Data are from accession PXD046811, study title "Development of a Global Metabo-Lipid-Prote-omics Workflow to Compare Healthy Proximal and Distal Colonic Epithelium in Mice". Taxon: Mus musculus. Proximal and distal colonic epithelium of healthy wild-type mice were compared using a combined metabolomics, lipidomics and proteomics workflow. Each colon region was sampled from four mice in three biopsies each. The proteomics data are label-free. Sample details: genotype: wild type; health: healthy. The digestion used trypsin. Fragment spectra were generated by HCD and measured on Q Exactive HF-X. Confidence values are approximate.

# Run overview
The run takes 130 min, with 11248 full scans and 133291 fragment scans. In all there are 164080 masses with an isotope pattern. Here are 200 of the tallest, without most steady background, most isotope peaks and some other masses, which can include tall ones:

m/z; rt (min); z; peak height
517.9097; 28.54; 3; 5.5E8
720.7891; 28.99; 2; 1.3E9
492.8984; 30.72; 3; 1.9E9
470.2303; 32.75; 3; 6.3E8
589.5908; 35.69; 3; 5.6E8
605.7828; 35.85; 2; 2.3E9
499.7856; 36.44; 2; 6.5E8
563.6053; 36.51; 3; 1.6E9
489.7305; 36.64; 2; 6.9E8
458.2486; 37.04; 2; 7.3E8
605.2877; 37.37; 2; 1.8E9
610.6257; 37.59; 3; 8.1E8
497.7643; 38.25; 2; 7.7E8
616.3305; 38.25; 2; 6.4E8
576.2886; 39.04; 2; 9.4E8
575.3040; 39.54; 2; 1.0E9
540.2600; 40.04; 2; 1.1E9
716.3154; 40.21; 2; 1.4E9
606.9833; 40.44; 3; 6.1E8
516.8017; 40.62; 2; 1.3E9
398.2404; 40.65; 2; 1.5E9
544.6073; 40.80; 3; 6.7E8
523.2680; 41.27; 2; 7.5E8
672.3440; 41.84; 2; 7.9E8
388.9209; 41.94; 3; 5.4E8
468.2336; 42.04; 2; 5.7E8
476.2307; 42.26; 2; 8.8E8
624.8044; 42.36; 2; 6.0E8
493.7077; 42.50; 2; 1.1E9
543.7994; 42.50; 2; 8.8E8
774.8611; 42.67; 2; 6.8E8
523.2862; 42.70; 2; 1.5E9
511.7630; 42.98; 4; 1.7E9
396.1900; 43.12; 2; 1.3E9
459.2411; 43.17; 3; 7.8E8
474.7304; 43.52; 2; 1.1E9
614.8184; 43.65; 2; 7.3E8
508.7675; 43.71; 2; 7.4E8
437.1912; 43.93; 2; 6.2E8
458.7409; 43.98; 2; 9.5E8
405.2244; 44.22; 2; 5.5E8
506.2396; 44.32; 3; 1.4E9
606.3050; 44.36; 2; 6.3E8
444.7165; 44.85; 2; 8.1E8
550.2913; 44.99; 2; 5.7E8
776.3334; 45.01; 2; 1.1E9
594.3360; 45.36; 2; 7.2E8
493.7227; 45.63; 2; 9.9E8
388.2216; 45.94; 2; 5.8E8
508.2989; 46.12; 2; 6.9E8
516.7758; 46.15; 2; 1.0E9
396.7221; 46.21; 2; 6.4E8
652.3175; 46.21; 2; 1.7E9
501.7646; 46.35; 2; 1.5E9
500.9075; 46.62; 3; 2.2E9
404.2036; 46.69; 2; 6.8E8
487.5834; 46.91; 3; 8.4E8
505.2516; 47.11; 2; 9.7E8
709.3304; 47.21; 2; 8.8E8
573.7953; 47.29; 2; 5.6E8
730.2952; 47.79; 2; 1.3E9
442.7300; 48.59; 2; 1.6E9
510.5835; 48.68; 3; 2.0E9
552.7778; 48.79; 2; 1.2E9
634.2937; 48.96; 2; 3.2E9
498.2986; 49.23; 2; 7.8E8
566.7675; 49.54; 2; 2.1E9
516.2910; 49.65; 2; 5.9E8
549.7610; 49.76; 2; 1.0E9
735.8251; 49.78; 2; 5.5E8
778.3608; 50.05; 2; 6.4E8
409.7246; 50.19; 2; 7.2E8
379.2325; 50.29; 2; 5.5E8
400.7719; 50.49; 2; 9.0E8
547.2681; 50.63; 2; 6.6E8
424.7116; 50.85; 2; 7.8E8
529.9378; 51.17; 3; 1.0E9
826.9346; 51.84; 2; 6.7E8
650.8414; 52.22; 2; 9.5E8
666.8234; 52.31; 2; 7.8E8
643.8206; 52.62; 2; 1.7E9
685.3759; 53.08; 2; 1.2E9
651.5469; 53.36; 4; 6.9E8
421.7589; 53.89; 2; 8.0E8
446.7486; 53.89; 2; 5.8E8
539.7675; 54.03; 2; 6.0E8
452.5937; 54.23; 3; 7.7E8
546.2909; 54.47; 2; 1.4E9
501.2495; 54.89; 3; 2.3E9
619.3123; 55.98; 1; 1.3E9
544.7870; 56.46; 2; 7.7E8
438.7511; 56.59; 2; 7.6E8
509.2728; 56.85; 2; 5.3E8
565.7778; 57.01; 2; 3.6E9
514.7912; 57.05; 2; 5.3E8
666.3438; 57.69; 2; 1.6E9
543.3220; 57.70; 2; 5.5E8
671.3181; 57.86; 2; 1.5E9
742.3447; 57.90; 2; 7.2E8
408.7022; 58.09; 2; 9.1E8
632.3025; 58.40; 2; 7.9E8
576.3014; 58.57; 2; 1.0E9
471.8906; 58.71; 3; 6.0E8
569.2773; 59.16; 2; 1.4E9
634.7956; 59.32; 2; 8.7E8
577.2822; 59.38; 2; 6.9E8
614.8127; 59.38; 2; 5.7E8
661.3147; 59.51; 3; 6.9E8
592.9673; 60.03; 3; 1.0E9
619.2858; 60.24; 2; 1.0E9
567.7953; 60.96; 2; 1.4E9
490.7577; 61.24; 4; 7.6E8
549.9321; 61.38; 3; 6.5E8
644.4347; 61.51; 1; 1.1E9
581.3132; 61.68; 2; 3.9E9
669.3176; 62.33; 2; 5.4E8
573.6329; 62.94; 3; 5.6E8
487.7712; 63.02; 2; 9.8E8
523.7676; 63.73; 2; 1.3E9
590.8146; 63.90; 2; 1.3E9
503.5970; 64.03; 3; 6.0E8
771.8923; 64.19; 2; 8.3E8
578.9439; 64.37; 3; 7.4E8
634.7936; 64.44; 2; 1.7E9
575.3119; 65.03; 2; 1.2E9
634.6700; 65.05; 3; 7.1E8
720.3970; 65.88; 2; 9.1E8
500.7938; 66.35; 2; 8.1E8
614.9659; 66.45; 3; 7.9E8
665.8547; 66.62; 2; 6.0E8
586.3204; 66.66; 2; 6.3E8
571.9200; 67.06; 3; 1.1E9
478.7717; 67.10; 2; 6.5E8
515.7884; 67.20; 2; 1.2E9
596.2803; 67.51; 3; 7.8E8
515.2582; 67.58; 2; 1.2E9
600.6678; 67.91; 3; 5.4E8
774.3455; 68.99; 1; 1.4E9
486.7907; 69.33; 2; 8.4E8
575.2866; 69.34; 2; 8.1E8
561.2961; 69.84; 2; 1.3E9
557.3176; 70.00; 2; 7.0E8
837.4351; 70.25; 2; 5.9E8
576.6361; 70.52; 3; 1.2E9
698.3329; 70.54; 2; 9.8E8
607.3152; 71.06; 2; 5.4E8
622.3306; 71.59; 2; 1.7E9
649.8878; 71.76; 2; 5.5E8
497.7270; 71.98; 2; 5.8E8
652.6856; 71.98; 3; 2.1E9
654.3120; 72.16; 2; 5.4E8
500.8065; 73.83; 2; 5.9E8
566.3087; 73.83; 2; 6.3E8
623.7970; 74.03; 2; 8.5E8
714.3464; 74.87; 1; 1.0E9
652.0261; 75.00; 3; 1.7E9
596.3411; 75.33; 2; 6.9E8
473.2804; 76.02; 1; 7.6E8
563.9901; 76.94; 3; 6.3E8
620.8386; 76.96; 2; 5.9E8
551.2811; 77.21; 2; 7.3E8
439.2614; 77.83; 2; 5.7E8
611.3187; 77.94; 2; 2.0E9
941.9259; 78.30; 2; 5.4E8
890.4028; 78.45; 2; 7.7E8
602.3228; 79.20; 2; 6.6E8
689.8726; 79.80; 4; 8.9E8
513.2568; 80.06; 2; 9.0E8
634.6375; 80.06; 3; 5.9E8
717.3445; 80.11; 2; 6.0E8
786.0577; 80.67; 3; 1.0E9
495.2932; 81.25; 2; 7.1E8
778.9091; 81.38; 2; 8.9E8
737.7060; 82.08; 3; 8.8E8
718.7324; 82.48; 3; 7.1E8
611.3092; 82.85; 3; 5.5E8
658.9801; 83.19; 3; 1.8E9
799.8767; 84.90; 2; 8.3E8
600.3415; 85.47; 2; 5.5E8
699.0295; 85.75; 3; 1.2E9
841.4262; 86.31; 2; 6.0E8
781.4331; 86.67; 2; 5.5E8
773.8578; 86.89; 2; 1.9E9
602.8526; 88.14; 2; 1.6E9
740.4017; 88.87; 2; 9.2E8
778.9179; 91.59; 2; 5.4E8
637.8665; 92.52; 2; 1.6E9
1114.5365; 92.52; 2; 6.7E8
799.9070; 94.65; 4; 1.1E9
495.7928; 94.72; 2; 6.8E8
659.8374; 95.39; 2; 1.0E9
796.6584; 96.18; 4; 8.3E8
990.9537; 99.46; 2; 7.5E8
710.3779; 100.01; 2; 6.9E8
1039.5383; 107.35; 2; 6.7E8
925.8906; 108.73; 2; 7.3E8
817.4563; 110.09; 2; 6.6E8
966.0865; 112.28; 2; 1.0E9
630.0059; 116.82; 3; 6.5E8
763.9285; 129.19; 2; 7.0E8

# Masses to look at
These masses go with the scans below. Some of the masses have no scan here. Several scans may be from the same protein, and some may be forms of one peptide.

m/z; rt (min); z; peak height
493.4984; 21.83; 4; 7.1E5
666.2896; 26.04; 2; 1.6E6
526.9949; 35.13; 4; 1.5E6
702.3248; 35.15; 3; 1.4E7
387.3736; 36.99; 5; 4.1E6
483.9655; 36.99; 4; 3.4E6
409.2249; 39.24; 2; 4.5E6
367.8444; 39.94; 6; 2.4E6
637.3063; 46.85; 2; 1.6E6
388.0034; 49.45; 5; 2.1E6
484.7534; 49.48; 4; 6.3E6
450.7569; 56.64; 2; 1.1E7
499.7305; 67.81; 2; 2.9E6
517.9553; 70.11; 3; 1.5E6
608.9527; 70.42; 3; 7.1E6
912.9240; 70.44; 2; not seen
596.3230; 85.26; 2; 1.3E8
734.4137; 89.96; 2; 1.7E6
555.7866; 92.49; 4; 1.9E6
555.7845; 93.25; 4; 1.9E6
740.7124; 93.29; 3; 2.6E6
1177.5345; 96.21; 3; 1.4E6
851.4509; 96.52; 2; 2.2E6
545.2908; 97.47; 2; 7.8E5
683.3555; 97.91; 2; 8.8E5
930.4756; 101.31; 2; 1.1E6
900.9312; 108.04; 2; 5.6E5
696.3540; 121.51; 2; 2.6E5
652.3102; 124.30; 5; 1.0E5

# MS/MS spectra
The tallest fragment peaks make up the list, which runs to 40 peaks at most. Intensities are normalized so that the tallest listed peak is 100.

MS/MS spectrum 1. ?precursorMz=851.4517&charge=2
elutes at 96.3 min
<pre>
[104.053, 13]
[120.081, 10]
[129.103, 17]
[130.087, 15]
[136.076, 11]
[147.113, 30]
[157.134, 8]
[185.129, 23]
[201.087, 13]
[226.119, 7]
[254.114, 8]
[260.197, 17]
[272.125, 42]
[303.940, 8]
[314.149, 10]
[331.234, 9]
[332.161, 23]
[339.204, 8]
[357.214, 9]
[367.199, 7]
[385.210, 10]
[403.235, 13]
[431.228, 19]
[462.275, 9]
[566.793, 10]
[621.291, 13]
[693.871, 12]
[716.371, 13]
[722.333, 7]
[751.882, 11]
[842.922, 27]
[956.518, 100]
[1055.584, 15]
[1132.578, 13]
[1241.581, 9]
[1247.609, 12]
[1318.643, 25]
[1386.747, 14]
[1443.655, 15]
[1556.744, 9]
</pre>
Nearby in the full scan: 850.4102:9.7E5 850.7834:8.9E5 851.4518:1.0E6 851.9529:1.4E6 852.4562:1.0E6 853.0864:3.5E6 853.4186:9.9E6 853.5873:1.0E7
Ion assignments: y8 at 956.518, y9 +V at 1055.584, y12 +PSF at 1386.747, y12++ at 693.871, b2 +IA at 185.129, a2 at 157.134, internal PSF-H2O at 314.149, internal PSF at 332.161, internal PSFV at 431.228, imm. M at 104.053, imm. F at 120.081
Suggested sequence: IAMPSFVPTQQDVLR
P(correct): 0.90

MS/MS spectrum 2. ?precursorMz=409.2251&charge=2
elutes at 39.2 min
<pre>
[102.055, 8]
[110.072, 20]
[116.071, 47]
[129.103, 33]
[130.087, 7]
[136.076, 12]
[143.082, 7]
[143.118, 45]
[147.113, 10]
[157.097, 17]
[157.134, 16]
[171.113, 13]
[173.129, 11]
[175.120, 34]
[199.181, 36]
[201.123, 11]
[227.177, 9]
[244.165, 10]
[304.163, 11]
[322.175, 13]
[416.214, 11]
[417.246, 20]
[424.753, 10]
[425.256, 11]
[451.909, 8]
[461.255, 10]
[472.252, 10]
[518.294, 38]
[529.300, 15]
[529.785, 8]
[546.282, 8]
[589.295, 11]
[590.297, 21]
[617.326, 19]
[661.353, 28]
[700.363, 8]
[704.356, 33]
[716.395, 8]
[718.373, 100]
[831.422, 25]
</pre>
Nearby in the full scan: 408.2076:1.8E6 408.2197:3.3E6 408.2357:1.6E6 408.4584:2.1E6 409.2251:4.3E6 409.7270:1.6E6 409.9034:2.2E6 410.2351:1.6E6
Ion assignments: y1 +R at 175.120, y2 +E at 304.163, y3 +I at 417.246, y4 +E at 546.282, y5 +A at 617.326, y6 +S at 704.356, b2 +IS at 201.123, a2 at 173.129, a3 at 244.165, imm. E at 102.055
Suggested sequence: ISAEIER
P(correct): 0.85
Could also be: LSAEIER [0.10]

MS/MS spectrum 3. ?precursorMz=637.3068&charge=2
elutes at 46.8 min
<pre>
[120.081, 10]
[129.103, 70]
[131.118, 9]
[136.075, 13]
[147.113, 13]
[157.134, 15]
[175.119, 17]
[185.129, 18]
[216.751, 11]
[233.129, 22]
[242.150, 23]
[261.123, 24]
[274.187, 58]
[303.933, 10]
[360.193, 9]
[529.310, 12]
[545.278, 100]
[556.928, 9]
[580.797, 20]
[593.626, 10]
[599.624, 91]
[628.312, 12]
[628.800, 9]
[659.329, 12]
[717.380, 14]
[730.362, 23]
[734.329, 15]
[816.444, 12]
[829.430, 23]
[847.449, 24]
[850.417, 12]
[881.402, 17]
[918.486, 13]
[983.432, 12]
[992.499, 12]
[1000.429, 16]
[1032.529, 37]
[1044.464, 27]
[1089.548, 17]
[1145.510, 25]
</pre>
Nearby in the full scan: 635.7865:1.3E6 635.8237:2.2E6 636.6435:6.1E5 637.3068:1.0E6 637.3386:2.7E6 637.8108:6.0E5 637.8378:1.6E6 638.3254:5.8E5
Ion assignments: y1 +R at 175.119, y2 +V at 274.187, y6 at 734.329, y7 +F at 881.402, y8 +Y at 1044.464, y9 +T at 1145.510, b8 at 1000.429, parent-NH3++ at 628.800, imm. F at 120.081, imm. Y at 136.075
Suggested sequence: KTYFSEEDVR
P(correct): 0.99

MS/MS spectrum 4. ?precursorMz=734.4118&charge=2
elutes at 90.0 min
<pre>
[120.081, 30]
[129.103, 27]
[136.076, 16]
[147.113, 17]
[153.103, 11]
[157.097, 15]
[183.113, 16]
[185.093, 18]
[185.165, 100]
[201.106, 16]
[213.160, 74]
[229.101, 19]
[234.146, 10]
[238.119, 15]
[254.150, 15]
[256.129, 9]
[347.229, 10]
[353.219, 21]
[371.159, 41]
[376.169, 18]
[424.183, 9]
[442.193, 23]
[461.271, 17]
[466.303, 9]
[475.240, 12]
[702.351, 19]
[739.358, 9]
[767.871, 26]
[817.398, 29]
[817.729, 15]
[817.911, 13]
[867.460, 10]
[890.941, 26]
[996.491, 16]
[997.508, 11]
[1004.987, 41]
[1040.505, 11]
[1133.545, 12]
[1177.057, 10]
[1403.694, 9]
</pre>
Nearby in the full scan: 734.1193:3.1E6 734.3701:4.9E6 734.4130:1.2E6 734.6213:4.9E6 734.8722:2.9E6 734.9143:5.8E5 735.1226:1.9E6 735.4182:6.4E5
Ion assignments: y1 +K at 147.113, y2 +S at 234.146, y3 +L at 347.229, y1-H2O at 129.103, imm. F at 120.081
Suggested sequence: KTIQFDFQILSK
P(correct): 0.90
Likely also present: VIISAPSADAPMFVMGVNHEKYDNSLK, 4+, precursor 734.12. Ions: b2 at 213.160, y4 at 461.271, y6 at 739.358, y7 at 867.460, y12 at 1403.694

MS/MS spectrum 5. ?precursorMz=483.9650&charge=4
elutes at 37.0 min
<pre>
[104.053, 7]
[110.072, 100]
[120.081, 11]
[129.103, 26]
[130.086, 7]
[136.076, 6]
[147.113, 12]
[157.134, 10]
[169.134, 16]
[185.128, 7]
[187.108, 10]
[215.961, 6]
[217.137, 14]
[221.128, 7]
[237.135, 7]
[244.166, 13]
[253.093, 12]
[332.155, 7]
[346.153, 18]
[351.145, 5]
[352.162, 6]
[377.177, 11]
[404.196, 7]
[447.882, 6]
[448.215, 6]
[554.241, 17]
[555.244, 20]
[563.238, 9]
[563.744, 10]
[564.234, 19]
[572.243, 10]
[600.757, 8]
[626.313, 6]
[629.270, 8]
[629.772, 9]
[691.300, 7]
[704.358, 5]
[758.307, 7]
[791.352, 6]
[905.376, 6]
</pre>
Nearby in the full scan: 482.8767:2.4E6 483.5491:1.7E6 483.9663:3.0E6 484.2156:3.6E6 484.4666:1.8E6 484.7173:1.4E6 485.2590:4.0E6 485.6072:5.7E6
Ion assignments: y1 +K at 147.113, y2 +P at 244.166, y3 +C[Carbamidomethyl] at 404.196, y5++ +HC[Carbamidomethyl] at 351.145, y6 +G at 758.307, y7 +F at 905.376, y9++ +HT at 572.243, y13++ at 791.352, b2 +HD at 253.093, b3 +V at 352.162, b5 +MA at 554.241, b6 +H at 691.300, b6++ at 346.153, y1-H2O at 129.103, y1-NH3 at 130.086, y9-H2O++ at 563.238, internal HV at 237.135, imm. M at 104.053, imm. H at 110.072, imm. F at 120.081, y9-H2O++ isotope at 563.744
Suggested sequence: HDVMAHVHTFGHC[Carbamidomethyl]C[Carbamidomethyl]PK
P(correct): 0.99

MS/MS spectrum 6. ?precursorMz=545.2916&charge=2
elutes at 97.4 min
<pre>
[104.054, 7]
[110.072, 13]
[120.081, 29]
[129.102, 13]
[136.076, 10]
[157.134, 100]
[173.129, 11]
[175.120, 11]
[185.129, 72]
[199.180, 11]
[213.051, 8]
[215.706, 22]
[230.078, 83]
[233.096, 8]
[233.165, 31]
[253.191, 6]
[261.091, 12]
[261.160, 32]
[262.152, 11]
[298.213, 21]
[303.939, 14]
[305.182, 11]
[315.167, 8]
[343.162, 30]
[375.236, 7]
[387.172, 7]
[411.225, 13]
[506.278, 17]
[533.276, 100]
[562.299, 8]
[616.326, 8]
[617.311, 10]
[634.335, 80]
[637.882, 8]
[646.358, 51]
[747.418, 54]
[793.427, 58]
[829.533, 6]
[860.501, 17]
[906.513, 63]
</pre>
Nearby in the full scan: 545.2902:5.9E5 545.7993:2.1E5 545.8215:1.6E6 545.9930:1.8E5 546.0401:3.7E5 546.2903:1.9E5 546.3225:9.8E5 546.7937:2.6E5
Ion assignments: y1 +R at 175.120, y2 +S at 262.152, y3 +L at 375.236, y4 +M at 506.278, y5 +Q at 634.335, y6 +I at 747.418, y7 +L at 860.501, b2 +DN at 230.078, b3 +L at 343.162, y5-H2O at 616.326, y5-NH3 at 617.311, b2-NH3 at 213.051, a3 at 315.167, imm. M at 104.054
Suggested sequence: DNLIQMLSR
P(correct): 0.99
Likely also present: AILFLPMSAK, 2+, precursor 545.82. Ions: b2 at 185.129, b3 at 298.213, y3 at 305.182, y5 at 533.276, y6 at 646.358, y7 at 793.427, y8 at 906.513

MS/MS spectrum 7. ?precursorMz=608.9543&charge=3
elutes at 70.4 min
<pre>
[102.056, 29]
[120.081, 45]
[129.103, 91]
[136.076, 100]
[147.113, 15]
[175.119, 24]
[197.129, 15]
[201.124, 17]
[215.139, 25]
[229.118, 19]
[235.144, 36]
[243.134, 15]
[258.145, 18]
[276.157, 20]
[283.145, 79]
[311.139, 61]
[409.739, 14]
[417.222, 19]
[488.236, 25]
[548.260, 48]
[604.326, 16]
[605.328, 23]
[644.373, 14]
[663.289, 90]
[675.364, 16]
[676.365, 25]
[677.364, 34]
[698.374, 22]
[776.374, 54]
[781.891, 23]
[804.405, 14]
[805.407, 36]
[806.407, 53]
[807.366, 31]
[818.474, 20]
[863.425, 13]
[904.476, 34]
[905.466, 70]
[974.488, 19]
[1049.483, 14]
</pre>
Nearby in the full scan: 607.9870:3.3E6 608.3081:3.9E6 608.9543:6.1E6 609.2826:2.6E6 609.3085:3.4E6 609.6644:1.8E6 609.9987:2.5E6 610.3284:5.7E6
Ion assignments: y1 +R at 175.119, y3 +NQ at 417.222, y4 +M at 548.260, y5 +D at 663.289, y6 +I at 776.374, b9 at 1049.483, imm. E at 102.056
Suggested sequence: TDKTMTELEIDMNQR
P(correct): 0.90

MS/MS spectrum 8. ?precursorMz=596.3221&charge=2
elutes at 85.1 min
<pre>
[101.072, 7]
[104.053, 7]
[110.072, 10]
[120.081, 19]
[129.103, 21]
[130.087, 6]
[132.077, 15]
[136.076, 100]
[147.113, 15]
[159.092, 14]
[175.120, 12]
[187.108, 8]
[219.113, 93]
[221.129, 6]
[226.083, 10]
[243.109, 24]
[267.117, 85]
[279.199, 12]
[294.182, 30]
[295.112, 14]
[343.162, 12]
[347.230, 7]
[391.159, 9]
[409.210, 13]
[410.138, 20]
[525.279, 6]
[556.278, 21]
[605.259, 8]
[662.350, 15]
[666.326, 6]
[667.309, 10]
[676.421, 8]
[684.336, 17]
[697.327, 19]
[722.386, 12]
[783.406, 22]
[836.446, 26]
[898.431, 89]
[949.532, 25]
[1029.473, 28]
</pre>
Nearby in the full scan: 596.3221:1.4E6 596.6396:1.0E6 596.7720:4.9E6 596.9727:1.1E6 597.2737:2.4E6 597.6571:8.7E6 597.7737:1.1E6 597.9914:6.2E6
Ion assignments: y1 +R at 175.120, y5 at 676.421, y6 +C[Carbamidomethyl] at 836.446, y7 +I at 949.532, b2 +NQ at 243.109, b2-NH3 at 226.083, imm. Q at 101.072, imm. F at 120.081
Suggested sequence: NQIC[Carbamidomethyl]FQLLR
P(correct): 0.90

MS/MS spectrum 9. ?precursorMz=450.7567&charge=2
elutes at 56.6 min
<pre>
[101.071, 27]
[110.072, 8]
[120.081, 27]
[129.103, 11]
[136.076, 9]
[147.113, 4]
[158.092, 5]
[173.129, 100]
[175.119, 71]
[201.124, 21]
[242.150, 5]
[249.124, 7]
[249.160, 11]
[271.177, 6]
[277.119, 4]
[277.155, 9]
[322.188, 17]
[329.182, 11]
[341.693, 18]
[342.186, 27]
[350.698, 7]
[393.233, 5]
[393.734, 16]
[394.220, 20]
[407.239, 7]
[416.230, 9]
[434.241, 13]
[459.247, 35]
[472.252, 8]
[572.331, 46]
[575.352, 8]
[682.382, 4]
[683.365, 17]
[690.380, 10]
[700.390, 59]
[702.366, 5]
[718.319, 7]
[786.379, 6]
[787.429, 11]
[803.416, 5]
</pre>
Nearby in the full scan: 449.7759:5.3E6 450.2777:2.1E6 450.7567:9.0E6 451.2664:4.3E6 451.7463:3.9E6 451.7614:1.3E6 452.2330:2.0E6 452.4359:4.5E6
Ion assignments: y1 +R at 175.119, y2 +F at 322.188, y3 +H at 459.247, y4 +L at 572.331, y5 +Q at 700.390, y5++ at 350.698, y6++ +L at 407.239, b2 +SL at 201.124, b3 +Q at 329.182, y1-NH3 at 158.092, y5-NH3 at 683.365, y5-NH3++ at 342.186, a2 at 173.129, internal LQ at 242.150, imm. Q at 101.071, imm. H at 110.072, imm. F at 120.081
Suggested sequence: SLQLHFR
P(correct): 0.99

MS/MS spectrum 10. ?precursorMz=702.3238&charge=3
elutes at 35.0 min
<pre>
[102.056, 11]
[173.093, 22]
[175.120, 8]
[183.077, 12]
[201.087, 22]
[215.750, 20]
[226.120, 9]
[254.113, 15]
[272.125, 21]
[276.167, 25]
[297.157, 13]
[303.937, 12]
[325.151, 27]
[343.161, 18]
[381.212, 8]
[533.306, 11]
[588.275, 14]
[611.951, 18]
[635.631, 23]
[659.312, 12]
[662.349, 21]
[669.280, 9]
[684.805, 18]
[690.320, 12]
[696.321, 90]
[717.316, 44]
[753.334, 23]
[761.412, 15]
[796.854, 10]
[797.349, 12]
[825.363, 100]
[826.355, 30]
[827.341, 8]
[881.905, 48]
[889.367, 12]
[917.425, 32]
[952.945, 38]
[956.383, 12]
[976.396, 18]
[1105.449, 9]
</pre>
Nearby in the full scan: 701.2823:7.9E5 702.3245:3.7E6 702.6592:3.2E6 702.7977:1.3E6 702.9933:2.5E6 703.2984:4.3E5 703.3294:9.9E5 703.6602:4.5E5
Ion assignments: y1 +R at 175.120, y2 +T at 276.167, y4 +KE at 533.306, y5 +E at 662.349, y6 +V at 761.412, y6++ at 381.212, y12++ at 684.805, y13++ +H at 753.334, y14++ +S at 796.854, y15++ +G at 825.363, y16++ +L at 881.905, y17++ +A at 917.425, y17+++ at 611.951, y18++ +A at 952.945, y18+++ at 635.631, y19+++ +A at 659.312, b2 +EA at 201.087, b3 +A at 272.125, b4 +A at 343.161, b2-H2O at 183.077, b3-H2O at 254.113, b4-H2O at 325.151, a1 at 102.056, a2 at 173.093, parent-H2O+++ at 696.321, y14++ isotope at 797.349
Suggested sequence: EAAALGSHGSC[Carbamidomethyl]SSEVEKETR
P(correct): 0.99
Likely also present: EGIESGDPGTDDGR, 2+, precursor 702.80. Ions: y7 at 717.316, y9 at 889.367, y10 at 976.396, y11 at 1105.449

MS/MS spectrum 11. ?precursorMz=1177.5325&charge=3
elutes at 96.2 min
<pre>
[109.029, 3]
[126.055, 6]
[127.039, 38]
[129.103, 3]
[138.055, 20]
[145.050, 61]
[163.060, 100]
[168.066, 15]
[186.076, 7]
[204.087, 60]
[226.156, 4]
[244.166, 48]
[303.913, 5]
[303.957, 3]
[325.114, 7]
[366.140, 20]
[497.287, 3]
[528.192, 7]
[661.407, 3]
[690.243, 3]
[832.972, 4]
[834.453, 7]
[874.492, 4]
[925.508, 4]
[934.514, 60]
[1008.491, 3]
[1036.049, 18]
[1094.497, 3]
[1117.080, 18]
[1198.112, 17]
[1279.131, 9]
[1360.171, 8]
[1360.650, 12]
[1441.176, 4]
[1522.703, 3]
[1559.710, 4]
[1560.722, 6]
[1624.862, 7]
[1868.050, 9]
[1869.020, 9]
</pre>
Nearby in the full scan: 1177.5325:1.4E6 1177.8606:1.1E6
Ion assignments: none made
Suggested sequence: no reliable match

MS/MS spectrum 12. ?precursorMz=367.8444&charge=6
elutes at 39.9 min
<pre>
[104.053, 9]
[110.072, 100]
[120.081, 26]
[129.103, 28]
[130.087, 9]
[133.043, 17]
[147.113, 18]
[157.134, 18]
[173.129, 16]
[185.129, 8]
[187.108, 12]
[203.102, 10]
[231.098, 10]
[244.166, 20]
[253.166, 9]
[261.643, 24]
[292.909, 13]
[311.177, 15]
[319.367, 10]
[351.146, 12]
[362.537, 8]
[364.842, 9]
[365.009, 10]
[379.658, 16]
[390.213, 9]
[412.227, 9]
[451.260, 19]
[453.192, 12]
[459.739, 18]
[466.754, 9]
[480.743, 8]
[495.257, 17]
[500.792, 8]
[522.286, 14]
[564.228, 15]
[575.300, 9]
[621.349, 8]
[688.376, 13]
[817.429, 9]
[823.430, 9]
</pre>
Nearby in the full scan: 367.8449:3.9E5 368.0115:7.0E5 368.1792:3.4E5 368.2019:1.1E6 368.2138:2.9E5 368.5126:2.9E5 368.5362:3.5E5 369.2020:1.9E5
Compared with scan 5, the neutral mass is about 269.19 Da heavier. Recurring here: that scan's y1, y2 and y5++. Moved by the same mass, divided by the ion's charge: that scan's b3 to 621.349 (b5 here), b5 to 823.430 (b7 here), b6++ to 480.743 (b8++ here).
Ion assignments: y1 +K at 147.113, y2 +P at 244.166, y4 +C[Carbamidomethyl]C[Carbamidomethyl] at 564.228, y5++ +H at 351.146, y6++ +G at 379.658, y7++ +F at 453.192, b4++ at 261.643, b5 +V at 621.349, b5++ at 311.177, b7 +MA at 823.430, b8++ +H at 480.743, y1-H2O at 129.103, y1-NH3 at 130.087, b2-NH3 at 253.166, parent-H2O^6 at 364.842, parent-NH3^6 at 365.009, imm. M at 104.053, imm. H at 110.072, imm. F at 120.081, imm. C(cam) at 133.043
Suggested sequence: LRHDVMAHVHTFGHC[Carbamidomethyl]C[Carbamidomethyl]PK
P(correct): 0.99

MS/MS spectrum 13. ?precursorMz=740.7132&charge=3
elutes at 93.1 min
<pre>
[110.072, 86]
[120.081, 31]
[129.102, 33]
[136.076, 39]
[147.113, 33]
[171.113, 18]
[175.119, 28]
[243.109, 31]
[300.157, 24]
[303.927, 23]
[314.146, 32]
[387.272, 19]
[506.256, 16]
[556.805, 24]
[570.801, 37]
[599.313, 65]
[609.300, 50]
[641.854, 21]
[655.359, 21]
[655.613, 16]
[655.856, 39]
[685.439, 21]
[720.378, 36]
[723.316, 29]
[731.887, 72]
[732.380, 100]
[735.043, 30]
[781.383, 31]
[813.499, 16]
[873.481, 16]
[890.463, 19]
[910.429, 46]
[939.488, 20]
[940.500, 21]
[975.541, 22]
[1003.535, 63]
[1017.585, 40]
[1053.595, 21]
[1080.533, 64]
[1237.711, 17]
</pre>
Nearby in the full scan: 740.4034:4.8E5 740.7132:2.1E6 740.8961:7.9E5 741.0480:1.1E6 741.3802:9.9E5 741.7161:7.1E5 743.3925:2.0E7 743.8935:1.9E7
Ion assignments: y1 +K at 147.113, y9 at 781.383, y10 +E at 910.429, y12 +GI at 1080.533, y13++ +H at 609.300, y19++ at 939.488, b3 +WRY at 506.256, b7 at 890.463, b8 +L at 1003.535, b9++ +H at 570.801, b10++ +G at 599.313, b11++ +I at 655.856, b12++ +E at 720.378, y1-H2O at 129.102, a8 at 975.541, parent-NH3+++ at 735.043, internal GI at 171.113, internal GIE at 300.157, imm. H at 110.072, imm. F at 120.081, imm. Y at 136.076
Suggested sequence: WRYPSLSLHGIEGAFSGSGAK
P(correct): 0.90

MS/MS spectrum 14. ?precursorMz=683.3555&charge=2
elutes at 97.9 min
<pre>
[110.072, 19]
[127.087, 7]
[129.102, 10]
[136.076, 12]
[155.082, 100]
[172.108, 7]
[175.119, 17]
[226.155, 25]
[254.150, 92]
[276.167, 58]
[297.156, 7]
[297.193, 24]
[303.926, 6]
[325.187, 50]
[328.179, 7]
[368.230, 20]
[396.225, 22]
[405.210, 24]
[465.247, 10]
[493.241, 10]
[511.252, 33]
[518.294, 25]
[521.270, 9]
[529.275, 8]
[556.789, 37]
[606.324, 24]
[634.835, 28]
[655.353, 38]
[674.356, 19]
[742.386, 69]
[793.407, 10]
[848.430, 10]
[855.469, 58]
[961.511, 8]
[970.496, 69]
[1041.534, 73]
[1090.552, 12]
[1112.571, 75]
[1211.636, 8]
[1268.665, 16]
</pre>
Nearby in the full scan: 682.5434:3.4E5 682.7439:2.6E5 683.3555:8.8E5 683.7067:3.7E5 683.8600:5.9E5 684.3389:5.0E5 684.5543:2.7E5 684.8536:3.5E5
Ion assignments: y8 at 961.511, b2 +KF at 276.167, b3 +E at 405.210, b7 at 848.430, b9 +EL at 1090.552, y1-H2O at 129.102, parent-H2O++ at 674.356
Suggested sequence: KFEESRAELEK
P(correct): 0.90

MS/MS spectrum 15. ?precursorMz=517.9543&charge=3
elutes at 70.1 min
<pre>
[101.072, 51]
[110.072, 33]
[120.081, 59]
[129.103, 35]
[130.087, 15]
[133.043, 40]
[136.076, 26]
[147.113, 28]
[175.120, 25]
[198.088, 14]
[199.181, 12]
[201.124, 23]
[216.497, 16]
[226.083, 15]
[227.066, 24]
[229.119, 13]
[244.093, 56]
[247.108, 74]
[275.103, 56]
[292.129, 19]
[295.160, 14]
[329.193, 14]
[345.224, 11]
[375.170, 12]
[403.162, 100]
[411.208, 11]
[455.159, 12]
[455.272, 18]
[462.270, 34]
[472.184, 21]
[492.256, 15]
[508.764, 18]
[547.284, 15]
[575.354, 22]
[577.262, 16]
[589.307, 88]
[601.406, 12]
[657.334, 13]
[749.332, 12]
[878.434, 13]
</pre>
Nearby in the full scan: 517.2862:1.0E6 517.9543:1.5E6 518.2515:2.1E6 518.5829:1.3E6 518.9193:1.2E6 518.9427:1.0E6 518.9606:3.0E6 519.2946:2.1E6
Ion assignments: y1 +R at 175.120, y4 +SSL at 462.270, y5 +L at 575.354, b7 at 878.434, b10++ +VLS at 589.307, imm. Q at 101.072, imm. H at 110.072
Suggested sequence: IQIHQEEVLSSLR
P(correct): 0.90

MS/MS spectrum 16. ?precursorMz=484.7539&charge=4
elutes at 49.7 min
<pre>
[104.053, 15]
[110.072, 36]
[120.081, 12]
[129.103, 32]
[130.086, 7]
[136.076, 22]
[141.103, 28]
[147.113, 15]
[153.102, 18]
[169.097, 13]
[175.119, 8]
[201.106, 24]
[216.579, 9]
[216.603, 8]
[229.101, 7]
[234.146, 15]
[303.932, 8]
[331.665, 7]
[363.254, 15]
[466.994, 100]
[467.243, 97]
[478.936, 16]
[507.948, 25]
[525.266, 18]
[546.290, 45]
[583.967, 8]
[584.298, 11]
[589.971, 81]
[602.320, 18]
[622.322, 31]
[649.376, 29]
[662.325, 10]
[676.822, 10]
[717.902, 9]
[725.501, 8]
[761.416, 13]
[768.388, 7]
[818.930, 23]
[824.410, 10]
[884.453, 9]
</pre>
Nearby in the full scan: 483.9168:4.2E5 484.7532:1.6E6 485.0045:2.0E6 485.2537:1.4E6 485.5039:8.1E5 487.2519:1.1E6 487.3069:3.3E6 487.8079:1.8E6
Ion assignments: y1 +K at 147.113, y2 +S at 234.146, y4 +YQ at 525.266, y5 +H at 662.325, y5++ at 331.665, y11++ at 649.376, y12++ +H at 717.902, y12+++ at 478.936, y13++ +S at 761.416, y13+++ at 507.948, y14++ +D at 818.930, y14+++ at 546.290, y15++ +M at 884.453, y15+++ at 589.971, y16+++ +P at 622.322, y16++++ at 466.994, b2 +AP at 169.097, y1-H2O at 129.103, y1-NH3 at 130.086, a2 at 141.103, internal PM-CO at 201.106, internal PM at 229.101, imm. M at 104.053, imm. H at 110.072, imm. Y at 136.076, y16++++ isotope at 467.243
Suggested sequence: APMDSHGLRPVLHYQSK
P(correct): 0.99

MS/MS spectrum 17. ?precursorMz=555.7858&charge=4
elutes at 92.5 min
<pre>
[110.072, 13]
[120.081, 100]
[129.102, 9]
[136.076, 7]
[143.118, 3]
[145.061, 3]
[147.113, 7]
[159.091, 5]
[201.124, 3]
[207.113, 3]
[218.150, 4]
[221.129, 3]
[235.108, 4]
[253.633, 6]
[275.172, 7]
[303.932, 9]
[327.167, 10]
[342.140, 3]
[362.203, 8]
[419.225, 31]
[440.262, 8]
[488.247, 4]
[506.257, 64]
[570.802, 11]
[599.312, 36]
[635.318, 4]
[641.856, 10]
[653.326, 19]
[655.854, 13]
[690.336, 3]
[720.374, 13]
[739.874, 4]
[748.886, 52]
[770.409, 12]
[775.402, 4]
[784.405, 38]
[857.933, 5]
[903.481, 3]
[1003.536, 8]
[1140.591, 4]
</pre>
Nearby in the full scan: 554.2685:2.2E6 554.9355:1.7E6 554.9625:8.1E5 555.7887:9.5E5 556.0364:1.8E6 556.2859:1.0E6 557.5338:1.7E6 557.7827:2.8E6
Same neutral mass as scan 13, at another charge. Shared peaks include scan 13's b8, b9++, b10++, b11++, b12++ and y1.
Ion assignments: y1 +K at 147.113, y2 +A at 218.150, y3 +G at 275.172, y4 +S at 362.203, y5 +G at 419.225, y7 +FS at 653.326, y7++ at 327.167, b3++ +WRY at 253.633, b5 +PS at 690.336, b8 +LSL at 1003.536, b9 +H at 1140.591, b9++ at 570.802, b10++ +G at 599.312, b11++ +I at 655.854, b12++ +E at 720.374, b13++ +G at 748.886, b14++ +A at 784.405, b15++ +F at 857.933, y1-H2O at 129.102, y2-NH3 at 201.124, y7-H2O at 635.318, b13-H2O++ at 739.874, b14-H2O++ at 775.402, internal SG at 145.061, internal FS-CO at 207.113, internal FS at 235.108, imm. H at 110.072, imm. F at 120.081, imm. Y at 136.076, imm. W at 159.091
Suggested sequence: WRYPSLSLHGIEGAFSGSGAK
P(correct): 0.99

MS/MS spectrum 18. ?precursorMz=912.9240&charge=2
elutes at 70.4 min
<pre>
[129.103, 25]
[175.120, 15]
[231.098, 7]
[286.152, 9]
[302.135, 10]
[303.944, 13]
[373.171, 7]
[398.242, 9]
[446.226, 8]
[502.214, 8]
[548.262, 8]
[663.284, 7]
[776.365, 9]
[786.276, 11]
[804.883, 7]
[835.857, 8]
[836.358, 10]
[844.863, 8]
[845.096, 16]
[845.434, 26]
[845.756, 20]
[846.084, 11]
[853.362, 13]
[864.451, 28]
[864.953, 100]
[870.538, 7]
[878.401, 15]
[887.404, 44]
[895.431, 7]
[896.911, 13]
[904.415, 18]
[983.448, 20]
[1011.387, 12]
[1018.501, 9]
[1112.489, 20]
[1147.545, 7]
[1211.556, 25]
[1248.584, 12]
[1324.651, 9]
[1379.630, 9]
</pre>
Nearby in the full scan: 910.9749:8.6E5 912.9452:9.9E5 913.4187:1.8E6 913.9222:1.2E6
The same neutral mass as scan 7, in a different charge state and at about the same time. The peaks in common include that scan's y1, y4, y5 and y6.
Ion assignments: y1 +R at 175.120, y4 +MNQ at 548.262, y5 +D at 663.284, y6 +I at 776.365, y8 +LE at 1018.501, y9 +E at 1147.545, y10 +T at 1248.584, y11 +M at 1379.630, y13++ +KT at 804.883, b4 at 446.226, y2-NH3 at 286.152, y7-H2O at 887.404, parent-NH3++ at 904.415
Suggested sequence: TDKTMTELEIDMNQR
P(correct): 0.99

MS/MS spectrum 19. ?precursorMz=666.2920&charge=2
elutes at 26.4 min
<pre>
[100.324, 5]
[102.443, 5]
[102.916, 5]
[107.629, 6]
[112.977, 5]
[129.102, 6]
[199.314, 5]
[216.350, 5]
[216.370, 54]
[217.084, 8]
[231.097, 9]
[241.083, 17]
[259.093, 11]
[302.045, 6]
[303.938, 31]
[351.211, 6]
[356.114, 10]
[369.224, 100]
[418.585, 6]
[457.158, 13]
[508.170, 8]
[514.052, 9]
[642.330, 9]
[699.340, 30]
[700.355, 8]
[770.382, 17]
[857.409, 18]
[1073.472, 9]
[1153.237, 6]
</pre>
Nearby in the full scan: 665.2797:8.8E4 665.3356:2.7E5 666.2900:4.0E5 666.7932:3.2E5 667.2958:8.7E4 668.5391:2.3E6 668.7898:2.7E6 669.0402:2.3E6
Ion assignments: y3 +PPR at 369.224, y6 +TGD at 642.330, y7 +G at 699.340, y8 +A at 770.382, y9 +S at 857.409, y11 +DT at 1073.472, b2 +EE at 259.093, y3-H2O at 351.211, b2-H2O at 241.083, b3-H2O at 356.114, b4-H2O at 457.158, a2 at 231.097, internal DT at 217.084
Suggested sequence: EEDTSAGTGDPPR
P(correct): 0.99

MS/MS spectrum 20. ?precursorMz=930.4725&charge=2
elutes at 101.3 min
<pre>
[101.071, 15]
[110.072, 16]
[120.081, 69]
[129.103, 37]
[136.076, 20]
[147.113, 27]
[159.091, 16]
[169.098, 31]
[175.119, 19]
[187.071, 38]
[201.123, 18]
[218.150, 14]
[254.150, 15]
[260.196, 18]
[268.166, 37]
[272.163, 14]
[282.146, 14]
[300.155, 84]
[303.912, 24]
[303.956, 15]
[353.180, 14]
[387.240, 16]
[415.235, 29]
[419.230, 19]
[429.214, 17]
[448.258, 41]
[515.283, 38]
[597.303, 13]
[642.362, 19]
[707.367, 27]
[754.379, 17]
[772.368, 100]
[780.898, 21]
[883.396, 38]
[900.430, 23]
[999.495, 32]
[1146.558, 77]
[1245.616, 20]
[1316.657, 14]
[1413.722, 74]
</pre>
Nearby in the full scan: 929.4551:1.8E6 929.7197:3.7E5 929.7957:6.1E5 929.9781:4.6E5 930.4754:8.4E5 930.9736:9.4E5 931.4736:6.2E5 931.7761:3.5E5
Ion assignments: y1 +K at 147.113, y2 +A at 218.150, y5 +PAE at 515.283, y7 +PC[Carbamidomethyl] at 772.368, y8 +Q at 900.430, y9 +V at 999.495, y10 +F at 1146.558, y11 +V at 1245.616, y12 +A at 1316.657, y13 +P at 1413.722, y13++ at 707.367, y14++ +F at 780.898, b2 +EG at 187.071, b3 +I at 300.155, y1-H2O at 129.103, y2-NH3 at 201.123, y8-NH3 at 883.396, b3-H2O at 282.146, b4-H2O at 429.214, b6-H2O at 597.303, a3 at 272.163, internal PA at 169.098, internal PAV at 268.166, internal GIFP at 415.235, internal PAVFVQ at 642.362, imm. Q at 101.071, imm. F at 120.081
Suggested sequence: EGIFPAVFVQPC[Carbamidomethyl]PAEAK
P(correct): 0.99

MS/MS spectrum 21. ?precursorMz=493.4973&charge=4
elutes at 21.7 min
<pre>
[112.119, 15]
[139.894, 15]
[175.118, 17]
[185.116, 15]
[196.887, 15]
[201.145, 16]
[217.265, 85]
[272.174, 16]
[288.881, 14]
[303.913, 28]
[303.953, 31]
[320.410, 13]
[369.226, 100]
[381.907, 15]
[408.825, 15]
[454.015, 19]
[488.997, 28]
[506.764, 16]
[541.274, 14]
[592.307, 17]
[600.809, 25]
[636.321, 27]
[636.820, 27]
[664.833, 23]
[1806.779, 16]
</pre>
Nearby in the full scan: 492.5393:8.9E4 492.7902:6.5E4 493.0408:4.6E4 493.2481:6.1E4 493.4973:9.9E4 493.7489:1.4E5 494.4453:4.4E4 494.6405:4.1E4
Ion assignments: y1 +R at 175.118, y2 +P at 272.174, y3 +P at 369.226, y3++ at 185.116, y5 +GD at 541.274, b8++ at 506.764, b10++ +TS at 600.809, b11++ +A at 636.321, b12++ +G at 664.833, parent-NH3++++ at 488.997, b11++ isotope at 636.820
Suggested sequence: TRRPKEEDTSAGTGDPPR at M+1
P(correct): 0.90

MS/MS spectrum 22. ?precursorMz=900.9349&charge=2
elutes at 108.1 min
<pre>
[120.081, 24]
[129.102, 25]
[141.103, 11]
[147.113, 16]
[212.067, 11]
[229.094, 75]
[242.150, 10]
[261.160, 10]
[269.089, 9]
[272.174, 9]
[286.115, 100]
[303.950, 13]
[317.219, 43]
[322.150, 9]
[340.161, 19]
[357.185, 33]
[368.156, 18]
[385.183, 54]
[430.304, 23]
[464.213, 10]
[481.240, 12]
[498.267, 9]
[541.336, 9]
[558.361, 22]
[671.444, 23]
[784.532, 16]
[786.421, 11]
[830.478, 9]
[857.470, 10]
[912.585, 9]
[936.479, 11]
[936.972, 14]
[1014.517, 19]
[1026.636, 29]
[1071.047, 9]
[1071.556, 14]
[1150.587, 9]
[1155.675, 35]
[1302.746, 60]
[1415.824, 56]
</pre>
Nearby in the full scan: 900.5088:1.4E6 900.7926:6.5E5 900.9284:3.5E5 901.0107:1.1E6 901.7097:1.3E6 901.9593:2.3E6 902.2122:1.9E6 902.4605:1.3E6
Ion assignments: y10 at 1150.587, b2 +LQ at 242.150
Suggested sequence: LQDMYDELLMTVSSR
P(correct): 0.60
Likely also present: NNGVLFENQLLQIGLK, 2+, precursor 900.51. Ions: y1 at 147.113, b2 at 229.094, b3 at 286.115, y3 at 317.219, b4 at 385.183, y4 at 430.304, b5 at 498.267, y5 at 558.361, y6 at 671.444, y7 at 784.532, y8 at 912.585, y9 at 1026.636, y10 at 1155.675, y11 at 1302.746, y12 at 1415.824

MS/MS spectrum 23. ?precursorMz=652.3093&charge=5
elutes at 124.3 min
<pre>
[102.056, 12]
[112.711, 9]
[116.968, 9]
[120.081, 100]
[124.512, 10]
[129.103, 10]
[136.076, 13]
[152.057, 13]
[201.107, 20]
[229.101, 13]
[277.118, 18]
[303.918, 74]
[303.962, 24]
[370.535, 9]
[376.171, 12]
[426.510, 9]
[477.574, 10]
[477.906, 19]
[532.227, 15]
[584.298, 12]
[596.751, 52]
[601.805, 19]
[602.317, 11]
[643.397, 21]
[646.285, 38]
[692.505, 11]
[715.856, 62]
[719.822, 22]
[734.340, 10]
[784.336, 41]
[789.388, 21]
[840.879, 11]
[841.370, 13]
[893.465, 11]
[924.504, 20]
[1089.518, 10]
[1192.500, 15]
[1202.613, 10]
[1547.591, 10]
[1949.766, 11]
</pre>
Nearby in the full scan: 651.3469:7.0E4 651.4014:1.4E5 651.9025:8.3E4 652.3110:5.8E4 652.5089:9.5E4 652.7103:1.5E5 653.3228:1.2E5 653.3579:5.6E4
Ion assignments: y5 at 584.298, y9 at 924.504, y11 +FM at 1202.613, y11++ at 601.805, y13++ +PM at 715.856, y13+++ at 477.574, y14++ +F at 789.388, b9++ at 532.227, b10 +E at 1192.500, b10++ at 596.751, b11++ +V at 646.285, b12++ +F at 719.822, b13++ +E at 784.336, b14++ +L at 840.879, y19-NH3++ at 1089.518, internal PM-CO at 201.107, internal PM at 229.101, internal FE at 277.118, internal FPM at 376.171, imm. E at 102.056, imm. F at 120.081
Suggested sequence: RHPDEPSEDEVFELFPMFMGGLLSAHNR
P(correct): 0.90

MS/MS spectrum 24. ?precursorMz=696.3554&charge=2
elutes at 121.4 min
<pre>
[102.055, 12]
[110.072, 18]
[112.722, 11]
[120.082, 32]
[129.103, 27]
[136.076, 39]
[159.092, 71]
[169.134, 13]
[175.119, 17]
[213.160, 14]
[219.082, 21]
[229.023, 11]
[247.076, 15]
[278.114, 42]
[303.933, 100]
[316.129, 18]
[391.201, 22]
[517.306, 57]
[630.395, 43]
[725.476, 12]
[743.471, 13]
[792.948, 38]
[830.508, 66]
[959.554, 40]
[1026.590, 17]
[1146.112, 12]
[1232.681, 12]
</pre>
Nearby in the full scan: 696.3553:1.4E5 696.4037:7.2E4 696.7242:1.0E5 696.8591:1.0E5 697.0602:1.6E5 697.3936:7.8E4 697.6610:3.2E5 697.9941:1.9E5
Ion assignments: y1 +R at 175.119, y5 at 517.306, y6 +L at 630.395, y7 +L at 743.471, y8 +S at 830.508, y9 +E at 959.554, b2 +DM at 247.076, y7-H2O at 725.476, a2 at 219.082, internal WE at 316.129, imm. E at 102.055, imm. W at 159.092
Suggested sequence: DMWESLLSAAIR
P(correct): 0.99

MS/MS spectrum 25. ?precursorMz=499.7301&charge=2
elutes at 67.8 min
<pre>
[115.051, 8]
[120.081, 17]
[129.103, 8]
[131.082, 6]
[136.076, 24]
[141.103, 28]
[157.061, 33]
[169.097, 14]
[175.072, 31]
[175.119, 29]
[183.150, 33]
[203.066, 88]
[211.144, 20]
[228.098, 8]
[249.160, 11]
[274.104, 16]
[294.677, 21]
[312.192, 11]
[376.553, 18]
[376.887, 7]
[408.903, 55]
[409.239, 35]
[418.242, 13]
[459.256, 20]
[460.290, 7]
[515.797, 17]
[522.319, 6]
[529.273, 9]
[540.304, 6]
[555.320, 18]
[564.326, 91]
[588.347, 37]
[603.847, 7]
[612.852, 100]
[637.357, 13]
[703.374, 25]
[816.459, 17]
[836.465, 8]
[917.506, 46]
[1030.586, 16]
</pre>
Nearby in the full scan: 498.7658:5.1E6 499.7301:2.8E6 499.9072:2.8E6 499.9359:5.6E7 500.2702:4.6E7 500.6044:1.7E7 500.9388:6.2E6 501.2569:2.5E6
Ion assignments: none made
Suggested sequence: none found

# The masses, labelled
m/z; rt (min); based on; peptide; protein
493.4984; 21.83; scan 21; TRRPKEEDTSAGTGDPPR at M+1; Usp5
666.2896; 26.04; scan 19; EEDTSAGTGDPPR; Usp5
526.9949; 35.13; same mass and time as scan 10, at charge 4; EAAALGSHGSC[Carbamidomethyl]SSEVEKETR; Atp6v1g1
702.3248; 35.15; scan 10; EAAALGSHGSC[Carbamidomethyl]SSEVEKETR; Atp6v1g1
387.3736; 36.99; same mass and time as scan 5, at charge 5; HDVMAHVHTFGHC[Carbamidomethyl]C[Carbamidomethyl]PK; Adsl
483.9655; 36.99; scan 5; HDVMAHVHTFGHC[Carbamidomethyl]C[Carbamidomethyl]PK; Adsl
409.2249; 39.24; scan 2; ISAEIER; Gna14 (or a close relative)
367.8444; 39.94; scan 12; LRHDVMAHVHTFGHC[Carbamidomethyl]C[Carbamidomethyl]PK; Adsl
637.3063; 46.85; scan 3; KTYFSEEDVR; Nlrx1
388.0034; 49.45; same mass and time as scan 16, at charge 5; APMDSHGLRPVLHYQSK; Itga5
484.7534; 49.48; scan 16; APMDSHGLRPVLHYQSK; Itga5
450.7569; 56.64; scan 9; SLQLHFR; Itga5
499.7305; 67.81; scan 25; unlabelled; -
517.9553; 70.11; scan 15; IQIHQEEVLSSLR; Syne1
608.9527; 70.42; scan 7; TDKTMTELEIDMNQR; Usp5
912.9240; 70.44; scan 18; TDKTMTELEIDMNQR; Usp5
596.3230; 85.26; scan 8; NQIC[Carbamidomethyl]FQLLR; Coq8b
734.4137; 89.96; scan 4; KTIQFDFQILSK; Itga5
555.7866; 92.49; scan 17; WRYPSLSLHGIEGAFSGSGAK; Cndp2
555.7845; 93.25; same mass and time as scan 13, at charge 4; WRYPSLSLHGIEGAFSGSGAK; Cndp2
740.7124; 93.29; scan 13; WRYPSLSLHGIEGAFSGSGAK; Cndp2
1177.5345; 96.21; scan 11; unlabelled; -
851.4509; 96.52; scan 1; IAMPSFVPTQQDVLR; Gna14
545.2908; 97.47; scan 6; DNLIQMLSR; Nlrx1
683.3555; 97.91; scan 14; KFEESRAELEK; Syne1
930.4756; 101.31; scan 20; EGIFPAVFVQPC[Carbamidomethyl]PAEAK; Sh3d19
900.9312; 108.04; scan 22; LQDMYDELLMTVSSR (uncertain); Syne1, if the peptide is right
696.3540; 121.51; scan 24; DMWESLLSAAIR; Syne1
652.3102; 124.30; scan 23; RHPDEPSEDEVFELFPMFMGGLLSAHNR; Nlrx1

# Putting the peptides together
- Scans 1 and 2: 2 peptides of Guanine nucleotide-binding protein subunit alpha-14 (Gna14, P30677). These scans cover residues 17-23 and 163-177 of its 355 residues. 1 of the peptides could also come from a close relative.
- Scans 3, 6 and 23: 3 peptides of NLR family member X1 (Nlrx1, Q3TL44). These scans cover residues 348-356, 441-450 and 609-636 of its 975 residues.
- Scans 4, 9 and 16: 3 peptides of Integrin alpha-5 (Itga5, P11688). These scans cover residues 619-635, 762-773 and 937-943 of its 1053 residues.
- Scans 5 and 12: 2 peptides of Adenylosuccinate lyase (Adsl, P54822). These scans cover residues 84-101 of its 484 residues.
- Scans 7, 18, 19 and 21: 3 peptides of Ubiquitin carboxyl-terminal hydrolase 5 (Usp5, P56399). These scans cover residues 76-93 and 289-303 of its 858 residues.
- Scans 14, 15 and 24: 3 peptides of Nesprin-1 (Syne1, Q6ZWR6). These scans cover residues 931-941, 3366-3377 and 4925-4937 of its 8799 residues. Scan 22 may belong here too.